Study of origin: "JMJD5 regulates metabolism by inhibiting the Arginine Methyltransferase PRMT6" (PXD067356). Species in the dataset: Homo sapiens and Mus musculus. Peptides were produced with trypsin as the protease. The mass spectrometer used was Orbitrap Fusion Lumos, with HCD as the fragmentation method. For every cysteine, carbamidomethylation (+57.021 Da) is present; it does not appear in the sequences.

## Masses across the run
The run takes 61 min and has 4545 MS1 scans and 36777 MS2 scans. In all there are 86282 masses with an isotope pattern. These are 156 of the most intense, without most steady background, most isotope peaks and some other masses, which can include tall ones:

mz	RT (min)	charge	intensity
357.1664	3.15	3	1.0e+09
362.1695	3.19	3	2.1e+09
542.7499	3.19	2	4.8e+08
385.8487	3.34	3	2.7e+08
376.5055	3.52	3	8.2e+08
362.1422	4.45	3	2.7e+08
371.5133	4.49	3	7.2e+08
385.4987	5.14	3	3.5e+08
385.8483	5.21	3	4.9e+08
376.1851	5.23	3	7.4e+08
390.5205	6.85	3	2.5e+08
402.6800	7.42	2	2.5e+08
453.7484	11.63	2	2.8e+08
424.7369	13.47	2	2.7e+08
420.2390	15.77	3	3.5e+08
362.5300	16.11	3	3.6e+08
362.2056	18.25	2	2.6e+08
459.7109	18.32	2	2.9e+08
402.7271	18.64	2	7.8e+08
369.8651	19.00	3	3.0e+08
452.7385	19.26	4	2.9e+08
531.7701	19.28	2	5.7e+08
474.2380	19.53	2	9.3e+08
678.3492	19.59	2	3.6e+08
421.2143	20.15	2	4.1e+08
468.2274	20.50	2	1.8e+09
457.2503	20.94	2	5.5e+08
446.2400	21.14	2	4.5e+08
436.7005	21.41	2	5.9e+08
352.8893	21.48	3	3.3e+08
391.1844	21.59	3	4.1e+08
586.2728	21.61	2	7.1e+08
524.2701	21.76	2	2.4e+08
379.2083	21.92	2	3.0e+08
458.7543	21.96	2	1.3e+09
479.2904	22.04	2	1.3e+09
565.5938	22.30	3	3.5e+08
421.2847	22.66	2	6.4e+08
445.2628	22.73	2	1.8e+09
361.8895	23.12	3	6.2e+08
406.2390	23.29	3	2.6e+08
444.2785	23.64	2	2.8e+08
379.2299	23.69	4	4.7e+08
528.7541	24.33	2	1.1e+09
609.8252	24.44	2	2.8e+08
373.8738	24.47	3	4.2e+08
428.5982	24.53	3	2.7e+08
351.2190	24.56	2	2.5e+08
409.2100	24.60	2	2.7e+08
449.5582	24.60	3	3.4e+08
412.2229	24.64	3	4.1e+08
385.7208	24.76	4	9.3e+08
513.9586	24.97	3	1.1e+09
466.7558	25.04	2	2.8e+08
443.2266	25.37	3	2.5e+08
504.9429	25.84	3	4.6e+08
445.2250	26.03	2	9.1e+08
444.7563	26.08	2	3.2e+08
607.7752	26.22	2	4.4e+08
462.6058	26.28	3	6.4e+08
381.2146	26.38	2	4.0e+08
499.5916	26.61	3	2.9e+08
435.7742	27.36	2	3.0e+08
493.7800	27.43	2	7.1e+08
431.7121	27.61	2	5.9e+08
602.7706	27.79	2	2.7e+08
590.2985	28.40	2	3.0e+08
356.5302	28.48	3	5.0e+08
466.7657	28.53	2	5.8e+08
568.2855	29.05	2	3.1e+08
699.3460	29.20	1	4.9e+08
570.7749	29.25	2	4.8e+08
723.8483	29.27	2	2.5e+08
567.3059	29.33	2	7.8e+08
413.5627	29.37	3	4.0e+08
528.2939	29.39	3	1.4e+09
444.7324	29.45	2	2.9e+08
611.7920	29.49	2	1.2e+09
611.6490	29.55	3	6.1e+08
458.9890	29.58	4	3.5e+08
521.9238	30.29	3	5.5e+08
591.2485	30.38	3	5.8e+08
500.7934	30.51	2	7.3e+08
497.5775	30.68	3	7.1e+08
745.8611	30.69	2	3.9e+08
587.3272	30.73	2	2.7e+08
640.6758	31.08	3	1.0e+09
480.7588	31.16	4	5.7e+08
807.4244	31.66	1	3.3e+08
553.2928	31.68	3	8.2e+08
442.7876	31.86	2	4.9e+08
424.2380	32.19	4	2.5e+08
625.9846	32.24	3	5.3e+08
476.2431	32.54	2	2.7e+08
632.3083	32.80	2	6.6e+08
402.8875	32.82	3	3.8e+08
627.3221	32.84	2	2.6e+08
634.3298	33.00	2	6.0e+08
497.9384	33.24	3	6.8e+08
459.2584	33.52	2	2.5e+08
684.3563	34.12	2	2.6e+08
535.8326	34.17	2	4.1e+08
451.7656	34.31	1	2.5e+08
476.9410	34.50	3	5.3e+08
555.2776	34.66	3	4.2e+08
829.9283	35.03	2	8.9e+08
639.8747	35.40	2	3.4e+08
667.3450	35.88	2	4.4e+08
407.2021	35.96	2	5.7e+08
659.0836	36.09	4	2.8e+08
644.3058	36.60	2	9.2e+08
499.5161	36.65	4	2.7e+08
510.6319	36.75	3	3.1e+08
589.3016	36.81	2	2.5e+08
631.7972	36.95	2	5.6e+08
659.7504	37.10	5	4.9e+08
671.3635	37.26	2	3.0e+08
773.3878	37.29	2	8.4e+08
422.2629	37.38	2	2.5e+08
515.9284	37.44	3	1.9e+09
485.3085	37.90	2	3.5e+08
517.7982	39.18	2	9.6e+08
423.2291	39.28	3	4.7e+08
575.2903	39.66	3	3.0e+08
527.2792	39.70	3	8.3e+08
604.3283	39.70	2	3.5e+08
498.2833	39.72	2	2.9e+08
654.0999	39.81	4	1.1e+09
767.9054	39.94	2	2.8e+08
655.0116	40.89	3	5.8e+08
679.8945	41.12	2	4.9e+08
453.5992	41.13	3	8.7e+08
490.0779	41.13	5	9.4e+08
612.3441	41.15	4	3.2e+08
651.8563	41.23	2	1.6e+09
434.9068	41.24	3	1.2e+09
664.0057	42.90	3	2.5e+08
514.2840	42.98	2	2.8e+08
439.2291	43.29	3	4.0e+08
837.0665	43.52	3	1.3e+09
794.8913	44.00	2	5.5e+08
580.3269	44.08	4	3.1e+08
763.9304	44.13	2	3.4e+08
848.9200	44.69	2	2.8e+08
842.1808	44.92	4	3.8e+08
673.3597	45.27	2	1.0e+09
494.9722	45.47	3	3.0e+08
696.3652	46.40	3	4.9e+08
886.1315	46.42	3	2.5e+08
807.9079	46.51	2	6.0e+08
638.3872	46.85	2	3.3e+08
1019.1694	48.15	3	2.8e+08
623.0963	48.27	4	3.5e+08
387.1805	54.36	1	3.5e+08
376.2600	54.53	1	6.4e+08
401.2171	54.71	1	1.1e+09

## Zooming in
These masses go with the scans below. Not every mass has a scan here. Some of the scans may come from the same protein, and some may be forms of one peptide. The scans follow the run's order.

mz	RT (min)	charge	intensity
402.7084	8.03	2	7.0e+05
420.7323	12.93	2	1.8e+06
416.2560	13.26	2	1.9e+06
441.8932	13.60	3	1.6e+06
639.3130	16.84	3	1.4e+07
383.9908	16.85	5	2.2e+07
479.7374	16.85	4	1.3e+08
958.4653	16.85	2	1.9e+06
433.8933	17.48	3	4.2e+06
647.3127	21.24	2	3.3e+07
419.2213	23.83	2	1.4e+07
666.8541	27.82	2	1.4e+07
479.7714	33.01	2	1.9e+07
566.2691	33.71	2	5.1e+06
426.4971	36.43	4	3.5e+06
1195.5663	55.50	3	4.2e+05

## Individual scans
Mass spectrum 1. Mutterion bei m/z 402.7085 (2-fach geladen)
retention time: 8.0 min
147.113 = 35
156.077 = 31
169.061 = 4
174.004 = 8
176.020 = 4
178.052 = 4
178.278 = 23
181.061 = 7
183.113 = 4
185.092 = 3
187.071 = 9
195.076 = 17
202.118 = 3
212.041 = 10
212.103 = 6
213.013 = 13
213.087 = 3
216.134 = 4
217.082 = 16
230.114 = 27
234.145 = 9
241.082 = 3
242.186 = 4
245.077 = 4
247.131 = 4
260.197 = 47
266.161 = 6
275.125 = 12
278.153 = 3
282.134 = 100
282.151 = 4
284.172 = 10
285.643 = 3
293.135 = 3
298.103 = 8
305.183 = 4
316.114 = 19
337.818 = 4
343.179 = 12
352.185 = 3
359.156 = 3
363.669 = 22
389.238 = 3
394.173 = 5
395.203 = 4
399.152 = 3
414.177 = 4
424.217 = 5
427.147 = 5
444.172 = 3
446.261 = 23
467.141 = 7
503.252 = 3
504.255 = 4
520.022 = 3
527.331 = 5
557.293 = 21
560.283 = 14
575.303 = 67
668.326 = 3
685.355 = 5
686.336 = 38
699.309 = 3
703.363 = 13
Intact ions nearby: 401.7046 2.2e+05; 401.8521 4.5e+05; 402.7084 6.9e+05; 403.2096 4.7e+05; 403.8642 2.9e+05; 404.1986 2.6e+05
Possible identities: {"TQEGELK": "99%"}
Fragment matches: 147.113 (y1), 169.061 (int(EG-H2O)), 187.071 (int(EG)), 202.118 (a2), 212.103 (b2-H2O), 213.087 (b2-NH3), 230.114 (b2), 242.186 (y2-H2O), 260.197 (y2), 298.103 (int(EGE-H2O)), 316.114 (int(EGE)), 343.179 (y6-H2O^2), 352.185 (y6^2), 359.156 (b3), 389.238 (y3), 399.152 (b4-NH3), 444.172 (int(QEGE)), 446.261 (y4), 557.293 (y5-H2O), 575.303 (y5), 685.355 (y6-H2O), 686.336 (y6-NH3), 703.363 (y6)

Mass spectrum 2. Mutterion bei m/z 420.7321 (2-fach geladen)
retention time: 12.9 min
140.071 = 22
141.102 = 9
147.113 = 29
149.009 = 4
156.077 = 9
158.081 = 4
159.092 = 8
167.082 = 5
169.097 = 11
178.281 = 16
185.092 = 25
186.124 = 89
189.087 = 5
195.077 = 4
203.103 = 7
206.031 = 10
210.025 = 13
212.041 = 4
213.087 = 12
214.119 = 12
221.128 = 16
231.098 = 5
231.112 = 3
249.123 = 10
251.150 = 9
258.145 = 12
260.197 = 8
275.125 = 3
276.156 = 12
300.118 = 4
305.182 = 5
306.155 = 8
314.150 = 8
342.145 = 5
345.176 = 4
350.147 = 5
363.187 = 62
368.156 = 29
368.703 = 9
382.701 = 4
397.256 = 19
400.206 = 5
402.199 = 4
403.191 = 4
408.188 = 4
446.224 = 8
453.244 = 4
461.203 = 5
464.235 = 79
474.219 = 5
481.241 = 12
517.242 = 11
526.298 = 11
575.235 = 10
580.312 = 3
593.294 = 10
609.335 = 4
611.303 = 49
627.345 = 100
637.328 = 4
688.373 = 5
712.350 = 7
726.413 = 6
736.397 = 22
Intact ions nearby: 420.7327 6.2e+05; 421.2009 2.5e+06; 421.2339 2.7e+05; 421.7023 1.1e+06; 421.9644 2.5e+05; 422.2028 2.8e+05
Possible identities: {"NVTEHLK": "99%"}
Fragment matches: 147.113 (y1), 186.124 (a2), 214.119 (b2), 260.197 (y2), 350.147 (int(TEH-H2O)), 368.156 (int(TEH)), 397.256 (y3), 481.241 (int(TEHL)), 526.298 (y4), 609.335 (y5-H2O), 627.345 (y5), 726.413 (y6)
Probably co-isolated: ETFTSEK [z=2] - 231.098 (b2), 276.156 (y2), 363.187 (y3), 464.235 (y4), 611.303 (y5), 712.350 (y6)

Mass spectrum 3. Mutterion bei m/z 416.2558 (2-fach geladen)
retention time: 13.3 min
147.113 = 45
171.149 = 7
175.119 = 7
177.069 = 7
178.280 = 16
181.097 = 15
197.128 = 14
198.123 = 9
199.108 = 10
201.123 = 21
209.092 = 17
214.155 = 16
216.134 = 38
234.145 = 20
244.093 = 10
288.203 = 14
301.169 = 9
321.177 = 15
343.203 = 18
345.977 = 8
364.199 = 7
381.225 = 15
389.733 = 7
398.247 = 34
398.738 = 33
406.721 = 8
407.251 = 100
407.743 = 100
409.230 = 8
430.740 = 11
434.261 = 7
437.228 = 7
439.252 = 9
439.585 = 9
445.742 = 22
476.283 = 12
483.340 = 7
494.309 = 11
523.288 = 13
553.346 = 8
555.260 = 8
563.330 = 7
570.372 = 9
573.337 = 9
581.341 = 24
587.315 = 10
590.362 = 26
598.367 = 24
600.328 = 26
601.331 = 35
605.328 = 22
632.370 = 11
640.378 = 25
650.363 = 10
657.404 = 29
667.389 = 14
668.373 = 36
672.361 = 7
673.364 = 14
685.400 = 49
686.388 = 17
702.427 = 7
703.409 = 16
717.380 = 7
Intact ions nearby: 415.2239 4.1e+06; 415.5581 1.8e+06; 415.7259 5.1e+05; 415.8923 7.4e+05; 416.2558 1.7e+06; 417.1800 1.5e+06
Possible identities: {"QIRISSK": "99%"}
Fragment matches: 147.113 (y1), 201.123 (int(IS)), 214.155 (a2), 216.134 (y2-H2O), 234.145 (y2), 321.177 (y3), 343.203 (b6^2), 381.225 (b3-NH3), 398.247 (b3), 407.251 (precursor-H2O^2), 407.743 (precursor-NH3^2), 434.261 (y4), 494.309 (b4-NH3), 570.372 (a5), 573.337 (y5-NH3), 581.341 (b5-NH3), 590.362 (y5), 598.367 (b5), 657.404 (a6), 667.389 (b6-H2O), 668.373 (b6-NH3), 685.400 (b6)

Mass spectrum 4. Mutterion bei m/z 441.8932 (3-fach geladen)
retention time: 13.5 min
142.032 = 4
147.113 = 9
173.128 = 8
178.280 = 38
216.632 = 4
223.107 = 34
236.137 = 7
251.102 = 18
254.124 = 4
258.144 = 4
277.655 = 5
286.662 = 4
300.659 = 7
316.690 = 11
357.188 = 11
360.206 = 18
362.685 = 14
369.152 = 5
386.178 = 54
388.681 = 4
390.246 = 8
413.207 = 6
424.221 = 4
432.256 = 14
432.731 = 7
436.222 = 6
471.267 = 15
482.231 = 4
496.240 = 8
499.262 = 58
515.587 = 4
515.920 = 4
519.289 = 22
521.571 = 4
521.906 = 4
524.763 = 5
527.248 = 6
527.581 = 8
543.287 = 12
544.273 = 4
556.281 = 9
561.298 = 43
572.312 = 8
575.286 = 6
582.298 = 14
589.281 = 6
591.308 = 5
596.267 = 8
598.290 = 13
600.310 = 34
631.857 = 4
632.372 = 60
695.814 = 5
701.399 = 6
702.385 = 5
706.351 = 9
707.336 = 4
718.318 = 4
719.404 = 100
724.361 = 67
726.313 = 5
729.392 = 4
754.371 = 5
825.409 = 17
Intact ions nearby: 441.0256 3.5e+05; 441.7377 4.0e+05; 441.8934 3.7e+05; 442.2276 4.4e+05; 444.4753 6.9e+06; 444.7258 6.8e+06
Possible identities: {"NRDLTYEREK": "99%"}
Fragment matches: 147.113 (y1), 216.632 (y3^2), 254.124 (b2-NH3), 258.144 (y2-H2O), 300.659 (b5^2), 362.685 (y5^2), 369.152 (b3-NH3), 386.178 (b3), 413.207 (y6^2), 432.256 (y3), 436.222 (precursor-NH3^3), 471.267 (a4), 482.231 (b4-NH3), 499.262 (b4), 524.763 (b8^2), 543.287 (y4-H2O), 544.273 (y4-NH3), 561.298 (y4), 572.312 (a5), 582.298 (b5-H2O), 589.281 (b9^2), 600.310 (b5), 706.351 (y5-H2O), 707.336 (y5-NH3), 724.361 (y5), 825.409 (y6)

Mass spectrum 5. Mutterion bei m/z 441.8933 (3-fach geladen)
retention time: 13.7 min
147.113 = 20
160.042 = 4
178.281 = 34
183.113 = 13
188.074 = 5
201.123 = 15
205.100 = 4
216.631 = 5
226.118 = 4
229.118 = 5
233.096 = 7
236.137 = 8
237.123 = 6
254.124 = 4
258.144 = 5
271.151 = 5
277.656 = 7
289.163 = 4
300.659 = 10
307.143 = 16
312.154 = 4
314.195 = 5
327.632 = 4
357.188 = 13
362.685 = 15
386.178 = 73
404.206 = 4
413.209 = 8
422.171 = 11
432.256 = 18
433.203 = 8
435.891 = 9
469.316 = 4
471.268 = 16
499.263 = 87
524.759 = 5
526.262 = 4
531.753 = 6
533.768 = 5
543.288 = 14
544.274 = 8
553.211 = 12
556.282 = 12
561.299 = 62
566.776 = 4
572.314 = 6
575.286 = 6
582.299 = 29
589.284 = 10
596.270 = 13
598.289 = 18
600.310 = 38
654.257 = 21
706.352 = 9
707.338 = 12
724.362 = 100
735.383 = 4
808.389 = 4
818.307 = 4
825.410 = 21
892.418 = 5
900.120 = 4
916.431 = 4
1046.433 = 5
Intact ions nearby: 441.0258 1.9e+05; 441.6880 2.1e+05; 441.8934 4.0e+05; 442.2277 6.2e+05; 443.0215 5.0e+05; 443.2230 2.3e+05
Same precursor as scan 4 and at about the same time. Shared peaks include that scan's y1, y3, y3^2, y4, y5, y5^2, y6 and y6^2.
Possible identities: {"NRDLTYEREK": "99%"}
Fragment matches: 147.113 (y1), 201.123 (int(DL-CO)), 216.631 (y3^2), 229.118 (int(DL)), 254.124 (b2-NH3), 258.144 (y2-H2O), 271.151 (b2), 300.659 (b5^2), 362.685 (y5^2), 386.178 (b3), 404.206 (y6-H2O^2), 413.209 (y6^2), 432.256 (y3), 435.891 (precursor-H2O^3), 471.268 (a4), 499.263 (b4), 524.759 (b8^2), 543.288 (y4-H2O), 544.274 (y4-NH3), 561.299 (y4), 572.314 (a5), 582.299 (b5-H2O), 589.284 (b9^2), 600.310 (b5), 706.352 (y5-H2O), 707.338 (y5-NH3), 724.362 (y5), 808.389 (y6-NH3), 825.410 (y6), 892.418 (b7)

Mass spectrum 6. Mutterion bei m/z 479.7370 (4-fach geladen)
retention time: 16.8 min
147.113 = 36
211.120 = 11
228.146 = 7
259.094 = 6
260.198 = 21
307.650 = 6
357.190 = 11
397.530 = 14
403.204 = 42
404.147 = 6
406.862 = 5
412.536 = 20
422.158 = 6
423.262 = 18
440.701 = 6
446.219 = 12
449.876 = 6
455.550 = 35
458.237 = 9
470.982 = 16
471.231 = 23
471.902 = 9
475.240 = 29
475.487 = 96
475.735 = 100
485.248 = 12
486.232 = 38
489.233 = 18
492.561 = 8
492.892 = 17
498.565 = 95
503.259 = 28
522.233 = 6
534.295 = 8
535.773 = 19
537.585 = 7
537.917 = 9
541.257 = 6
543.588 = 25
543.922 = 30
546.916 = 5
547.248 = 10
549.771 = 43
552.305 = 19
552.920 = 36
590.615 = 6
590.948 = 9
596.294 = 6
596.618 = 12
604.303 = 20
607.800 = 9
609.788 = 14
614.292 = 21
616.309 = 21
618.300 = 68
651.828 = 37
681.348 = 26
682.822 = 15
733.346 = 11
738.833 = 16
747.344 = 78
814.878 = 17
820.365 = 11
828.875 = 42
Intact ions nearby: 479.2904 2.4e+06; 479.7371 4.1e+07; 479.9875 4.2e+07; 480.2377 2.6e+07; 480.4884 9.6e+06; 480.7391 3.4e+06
Possible identities: {"AREEQAQREHEEYLK": "99%"}
Fragment matches: 147.113 (y1), 211.120 (b2-NH3), 228.146 (b2), 259.094 (int(EE)), 260.198 (y2), 307.650 (b5^2), 357.190 (b3), 404.147 (int(EEY-H2O)), 412.536 (b10^3), 422.158 (int(EEY)), 423.262 (y3), 455.550 (b11^3), 458.237 (a4), 475.240 (precursor-H2O^4), 475.487 (precursor-NH3^4), 475.735 (precursor-NH3^4 13C), 485.248 (b8^2), 486.232 (b4), 498.565 (b12^3), 534.295 (y4-H2O), 541.257 (b9-NH3^2), 549.771 (b9^2), 552.305 (y4), 552.920 (b13^3), 590.615 (b14^3), 590.948 (b14^3 13C), 607.800 (y9-NH3^2), 609.788 (b10-NH3^2), 614.292 (b5), 616.309 (y9^2), 618.300 (b10^2), 651.828 (y10^2), 681.348 (y5), 682.822 (b11^2), 738.833 (b12-NH3^2), 747.344 (b12^2), 820.365 (b13-NH3^2), 828.875 (b13^2)

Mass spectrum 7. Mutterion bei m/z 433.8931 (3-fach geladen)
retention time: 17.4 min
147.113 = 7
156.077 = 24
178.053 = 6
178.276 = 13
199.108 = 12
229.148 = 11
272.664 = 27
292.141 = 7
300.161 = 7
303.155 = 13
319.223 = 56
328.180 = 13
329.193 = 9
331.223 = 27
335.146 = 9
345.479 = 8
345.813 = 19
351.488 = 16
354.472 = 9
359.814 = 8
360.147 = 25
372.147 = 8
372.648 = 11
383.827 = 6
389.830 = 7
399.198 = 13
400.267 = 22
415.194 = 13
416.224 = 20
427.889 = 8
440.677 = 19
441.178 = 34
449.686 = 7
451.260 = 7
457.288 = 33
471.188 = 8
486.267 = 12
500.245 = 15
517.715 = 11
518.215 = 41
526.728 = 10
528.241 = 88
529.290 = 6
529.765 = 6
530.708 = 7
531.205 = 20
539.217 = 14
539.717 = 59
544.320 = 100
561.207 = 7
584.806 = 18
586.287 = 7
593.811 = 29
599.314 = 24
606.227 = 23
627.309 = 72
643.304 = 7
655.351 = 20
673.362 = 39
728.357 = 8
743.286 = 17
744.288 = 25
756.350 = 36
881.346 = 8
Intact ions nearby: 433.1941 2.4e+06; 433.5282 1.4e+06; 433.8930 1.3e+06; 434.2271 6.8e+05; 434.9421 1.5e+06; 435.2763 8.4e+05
Possible identities: {"[Acetyl]-AEREVESGPRK": "99%"}
Fragment matches: 147.113 (y1), 229.148 (y4^2), 272.664 (y5^2), 328.180 (y6-H2O^2), 399.198 (b3), 400.267 (y3), 415.194 (int(ERE)), 427.889 (precursor-H2O^3), 457.288 (y4), 500.245 (a4), 528.241 (b4), 529.290 (y9^2), 544.320 (y5), 584.806 (y10-H2O^2), 593.811 (y10^2), 599.314 (a5), 627.309 (b5), 655.351 (y6-H2O), 673.362 (y6), 728.357 (a6), 756.350 (b6)

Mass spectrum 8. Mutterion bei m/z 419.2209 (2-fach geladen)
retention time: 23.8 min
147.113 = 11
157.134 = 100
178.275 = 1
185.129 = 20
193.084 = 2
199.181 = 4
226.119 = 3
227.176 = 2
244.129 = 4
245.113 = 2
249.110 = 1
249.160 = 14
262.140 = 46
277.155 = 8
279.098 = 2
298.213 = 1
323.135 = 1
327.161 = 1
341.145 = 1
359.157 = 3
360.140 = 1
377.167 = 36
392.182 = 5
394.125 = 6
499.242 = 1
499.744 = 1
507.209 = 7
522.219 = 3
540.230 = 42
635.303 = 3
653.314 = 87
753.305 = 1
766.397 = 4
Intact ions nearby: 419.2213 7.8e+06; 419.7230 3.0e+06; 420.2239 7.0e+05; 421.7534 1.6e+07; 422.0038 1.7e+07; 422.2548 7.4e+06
Possible identities: {"AILYDDK": "99%"}
Fragment matches: 147.113 (y1), 157.134 (a2), 185.129 (b2), 199.181 (int(IL-CO)), 227.176 (int(IL)), 244.129 (y2-H2O), 245.113 (y2-NH3), 249.160 (int(LY-CO)), 262.140 (y2), 277.155 (int(LY)), 279.098 (int(YD)), 298.213 (b3), 327.161 (y5^2), 359.157 (y3-H2O), 360.140 (y3-NH3), 377.167 (y3), 392.182 (int(LYD)), 394.125 (int(YDD)), 507.209 (int(LYDD)), 522.219 (y4-H2O), 540.230 (y4), 635.303 (y5-H2O), 653.314 (y5), 766.397 (y6)

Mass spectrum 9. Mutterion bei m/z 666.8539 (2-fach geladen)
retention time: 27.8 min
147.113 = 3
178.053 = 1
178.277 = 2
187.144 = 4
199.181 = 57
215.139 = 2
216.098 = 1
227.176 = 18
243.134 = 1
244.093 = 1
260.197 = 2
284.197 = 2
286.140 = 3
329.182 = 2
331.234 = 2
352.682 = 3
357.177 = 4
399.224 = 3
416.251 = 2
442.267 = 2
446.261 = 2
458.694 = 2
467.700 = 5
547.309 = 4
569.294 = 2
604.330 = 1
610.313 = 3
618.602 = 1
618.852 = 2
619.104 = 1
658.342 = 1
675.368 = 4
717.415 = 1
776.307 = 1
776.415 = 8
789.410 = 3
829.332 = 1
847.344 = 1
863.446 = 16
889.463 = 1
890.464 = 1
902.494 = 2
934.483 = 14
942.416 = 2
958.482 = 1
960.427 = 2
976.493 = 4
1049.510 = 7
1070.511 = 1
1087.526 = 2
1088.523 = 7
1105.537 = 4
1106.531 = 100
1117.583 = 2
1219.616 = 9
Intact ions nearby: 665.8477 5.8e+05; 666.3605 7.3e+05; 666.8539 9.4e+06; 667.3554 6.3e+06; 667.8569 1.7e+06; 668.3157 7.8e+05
Possible identities: {"IIGDASTQTDALK": "99%"}
Fragment matches: 147.113 (y1), 199.181 (a2), 227.176 (b2), 244.093 (int(GDA)), 260.197 (y2), 284.197 (b3), 286.140 (int(IGD)), 329.182 (y6-H2O^2), 331.234 (y3), 357.177 (int(IGDA)), 399.224 (b4), 446.261 (y4), 547.309 (y5), 610.313 (y12^2), 658.342 (b7), 675.368 (y6), 776.415 (y7), 863.446 (y8), 934.483 (y9), 1049.510 (y10), 1088.523 (y11-H2O), 1106.531 (y11), 1219.616 (y12)

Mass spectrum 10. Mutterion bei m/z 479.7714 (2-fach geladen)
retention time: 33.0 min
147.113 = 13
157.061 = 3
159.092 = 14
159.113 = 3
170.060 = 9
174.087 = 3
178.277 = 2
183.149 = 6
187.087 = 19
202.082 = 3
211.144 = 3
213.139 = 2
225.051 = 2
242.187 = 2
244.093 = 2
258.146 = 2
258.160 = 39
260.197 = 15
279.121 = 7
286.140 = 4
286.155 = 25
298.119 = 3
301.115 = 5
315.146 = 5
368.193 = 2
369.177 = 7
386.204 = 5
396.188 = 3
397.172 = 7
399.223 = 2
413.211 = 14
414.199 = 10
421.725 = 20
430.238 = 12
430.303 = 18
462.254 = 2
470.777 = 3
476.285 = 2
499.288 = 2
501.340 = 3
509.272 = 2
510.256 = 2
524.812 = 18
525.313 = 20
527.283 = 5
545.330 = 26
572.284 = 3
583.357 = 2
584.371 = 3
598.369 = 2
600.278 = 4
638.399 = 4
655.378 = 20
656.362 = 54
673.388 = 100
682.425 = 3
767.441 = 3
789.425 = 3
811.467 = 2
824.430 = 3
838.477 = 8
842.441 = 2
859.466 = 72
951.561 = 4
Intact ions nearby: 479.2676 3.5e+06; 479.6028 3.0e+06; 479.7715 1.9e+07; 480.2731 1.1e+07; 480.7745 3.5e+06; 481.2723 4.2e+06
Possible identities: {"VWQDGILK": "99%"}
Fragment matches: 147.113 (y1), 159.092 (immonium W), 242.187 (y2-H2O), 244.093 (int(QD)), 258.160 (a2), 260.197 (y2), 286.140 (int(DGI)), 286.155 (b2), 301.115 (int(QDG)), 315.146 (int(WQ)), 399.223 (int(DGIL)), 414.199 (int(QDGI)), 421.725 (y7-NH3^2), 430.238 (y7^2), 430.303 (y4), 545.330 (y5), 655.378 (y6-H2O), 656.362 (y6-NH3), 673.388 (y6), 842.441 (y7-NH3), 859.466 (y7)

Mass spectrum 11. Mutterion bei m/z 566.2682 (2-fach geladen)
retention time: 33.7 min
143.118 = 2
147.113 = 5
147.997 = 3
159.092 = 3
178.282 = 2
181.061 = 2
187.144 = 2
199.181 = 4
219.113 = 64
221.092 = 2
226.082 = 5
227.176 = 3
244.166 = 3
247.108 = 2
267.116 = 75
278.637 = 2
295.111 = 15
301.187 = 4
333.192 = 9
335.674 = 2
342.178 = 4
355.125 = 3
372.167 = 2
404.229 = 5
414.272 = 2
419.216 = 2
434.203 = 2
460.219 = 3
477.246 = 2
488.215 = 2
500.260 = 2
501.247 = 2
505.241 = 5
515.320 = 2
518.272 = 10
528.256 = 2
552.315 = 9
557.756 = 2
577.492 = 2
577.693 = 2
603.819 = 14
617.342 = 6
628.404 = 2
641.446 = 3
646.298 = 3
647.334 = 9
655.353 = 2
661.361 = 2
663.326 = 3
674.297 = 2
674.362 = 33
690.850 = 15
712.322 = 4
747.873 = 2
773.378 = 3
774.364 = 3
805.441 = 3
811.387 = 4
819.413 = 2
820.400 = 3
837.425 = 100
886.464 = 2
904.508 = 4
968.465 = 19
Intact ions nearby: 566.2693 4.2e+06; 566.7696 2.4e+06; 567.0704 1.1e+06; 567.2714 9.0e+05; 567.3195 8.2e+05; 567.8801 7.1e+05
Possible identities: {"YMYGVNAWK": "99%"}
Fragment matches: 147.113 (y1), 159.092 (immonium W), 221.092 (int(YG)), 267.116 (a2), 295.111 (b2), 333.192 (y2), 342.178 (int(GVNA)), 372.167 (int(NAW)), 404.229 (y3), 419.216 (y7^2), 434.203 (int(YGVN)), 500.260 (y4-H2O), 501.247 (y4-NH3), 518.272 (y4), 557.756 (precursor-NH3^2), 617.342 (y5), 674.362 (y6), 820.400 (y7-NH3), 837.425 (y7), 968.465 (y8)

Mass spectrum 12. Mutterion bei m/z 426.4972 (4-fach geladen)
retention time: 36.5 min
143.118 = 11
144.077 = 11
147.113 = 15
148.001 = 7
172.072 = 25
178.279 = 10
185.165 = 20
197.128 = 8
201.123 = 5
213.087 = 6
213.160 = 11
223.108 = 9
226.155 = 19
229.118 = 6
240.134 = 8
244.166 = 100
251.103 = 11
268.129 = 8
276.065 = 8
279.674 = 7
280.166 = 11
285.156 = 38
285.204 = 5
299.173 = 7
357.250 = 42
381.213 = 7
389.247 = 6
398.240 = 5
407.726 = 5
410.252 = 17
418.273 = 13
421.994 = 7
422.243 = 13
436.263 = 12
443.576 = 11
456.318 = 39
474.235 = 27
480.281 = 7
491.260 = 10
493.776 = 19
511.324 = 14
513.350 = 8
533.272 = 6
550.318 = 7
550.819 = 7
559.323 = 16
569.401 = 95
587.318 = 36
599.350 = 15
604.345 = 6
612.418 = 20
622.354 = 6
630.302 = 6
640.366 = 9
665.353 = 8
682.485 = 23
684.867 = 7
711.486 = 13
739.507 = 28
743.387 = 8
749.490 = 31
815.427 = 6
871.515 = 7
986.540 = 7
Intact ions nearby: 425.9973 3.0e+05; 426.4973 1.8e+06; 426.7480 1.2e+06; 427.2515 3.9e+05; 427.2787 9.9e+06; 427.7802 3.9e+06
Possible identities: not identified
Part of the spectrum fits: NGLLVLPK [z=2] - 147.113 (y1), 172.072 (b2), 244.166 (y2), 285.156 (b3), 357.250 (y3), 398.240 (b4), 456.318 (y4), 569.401 (y5), 682.485 (y6), 739.507 (y7)

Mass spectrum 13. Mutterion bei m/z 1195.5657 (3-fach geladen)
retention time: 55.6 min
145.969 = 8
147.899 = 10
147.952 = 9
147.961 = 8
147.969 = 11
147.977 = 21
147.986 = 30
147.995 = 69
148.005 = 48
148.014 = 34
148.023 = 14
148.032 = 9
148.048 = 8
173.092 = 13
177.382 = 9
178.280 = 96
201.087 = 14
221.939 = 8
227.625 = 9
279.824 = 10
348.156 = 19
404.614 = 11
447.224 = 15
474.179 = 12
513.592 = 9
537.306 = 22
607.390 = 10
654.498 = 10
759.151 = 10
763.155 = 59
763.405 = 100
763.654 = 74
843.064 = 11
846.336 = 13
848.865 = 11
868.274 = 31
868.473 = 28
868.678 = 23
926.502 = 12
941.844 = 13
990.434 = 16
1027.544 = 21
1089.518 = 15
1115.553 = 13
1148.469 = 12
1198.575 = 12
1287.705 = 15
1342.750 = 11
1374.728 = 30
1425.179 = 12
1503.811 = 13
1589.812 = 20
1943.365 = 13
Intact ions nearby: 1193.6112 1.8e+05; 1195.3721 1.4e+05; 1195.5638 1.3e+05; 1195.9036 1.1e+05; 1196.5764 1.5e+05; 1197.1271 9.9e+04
Possible identities: {"EAFVVEEEGVGETMTEEQSQSFLTEFINYIK via the M+1 peak": "90%"}
Fragment matches: 173.092 (a2), 201.087 (b2), 348.156 (b3), 447.224 (b4), 537.306 (y4), 926.502 (y7), 990.434 (b9), 1027.544 (y8), 1089.518 (b10), 1287.705 (y10), 1374.728 (y11), 1589.812 (y13)

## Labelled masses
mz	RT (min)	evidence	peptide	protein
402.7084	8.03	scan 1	TQEGELK	ZMYM4
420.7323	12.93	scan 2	NVTEHLK	ZMYM4
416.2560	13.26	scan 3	QIRISSK	LTV1
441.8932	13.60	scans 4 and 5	NRDLTYEREK	ZMYM4
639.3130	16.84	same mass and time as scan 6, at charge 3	AREEQAQREHEEYLK	DDRGK1
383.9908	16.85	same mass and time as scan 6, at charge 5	AREEQAQREHEEYLK	DDRGK1
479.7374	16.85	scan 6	AREEQAQREHEEYLK	DDRGK1
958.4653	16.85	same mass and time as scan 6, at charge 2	AREEQAQREHEEYLK	DDRGK1
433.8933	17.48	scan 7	[Acetyl]-AEREVESGPRK	ZMYM4
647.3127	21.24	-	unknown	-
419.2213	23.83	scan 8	AILYDDK	ZGRF1
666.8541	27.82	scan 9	IIGDASTQTDALK	ZMYM4
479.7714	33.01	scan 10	VWQDGILK	ZGRF1
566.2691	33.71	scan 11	YMYGVNAWK	ZMYM4
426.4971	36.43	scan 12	unknown	-
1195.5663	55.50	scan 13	EAFVVEEEGVGETMTEEQSQSFLTEFINYIK via the M+1 peak	DDRGK1

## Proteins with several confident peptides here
- Scans 1, 2, 4, 5, 7, 9 and 11: 6 peptides of Zinc finger MYM-type protein 4 (ZMYM4, Q5VZL5). These scans cover residues 2-12, 172-181, 290-296, 919-931, 1207-1215 and 1395-1401 of its 1548 residues.
- Scans 6 and 13: 2 peptides of DDRGK domain-containing protein 1 (DDRGK1, Q96HY6). These scans cover residues 177-191 and 194-224 of its 314 residues.
- Scans 8 and 10: 2 peptides of 5'-3' DNA helicase ZGRF1 (ZGRF1, Q86YA3). These scans cover residues 20-27 and 35-41 of its 2104 residues.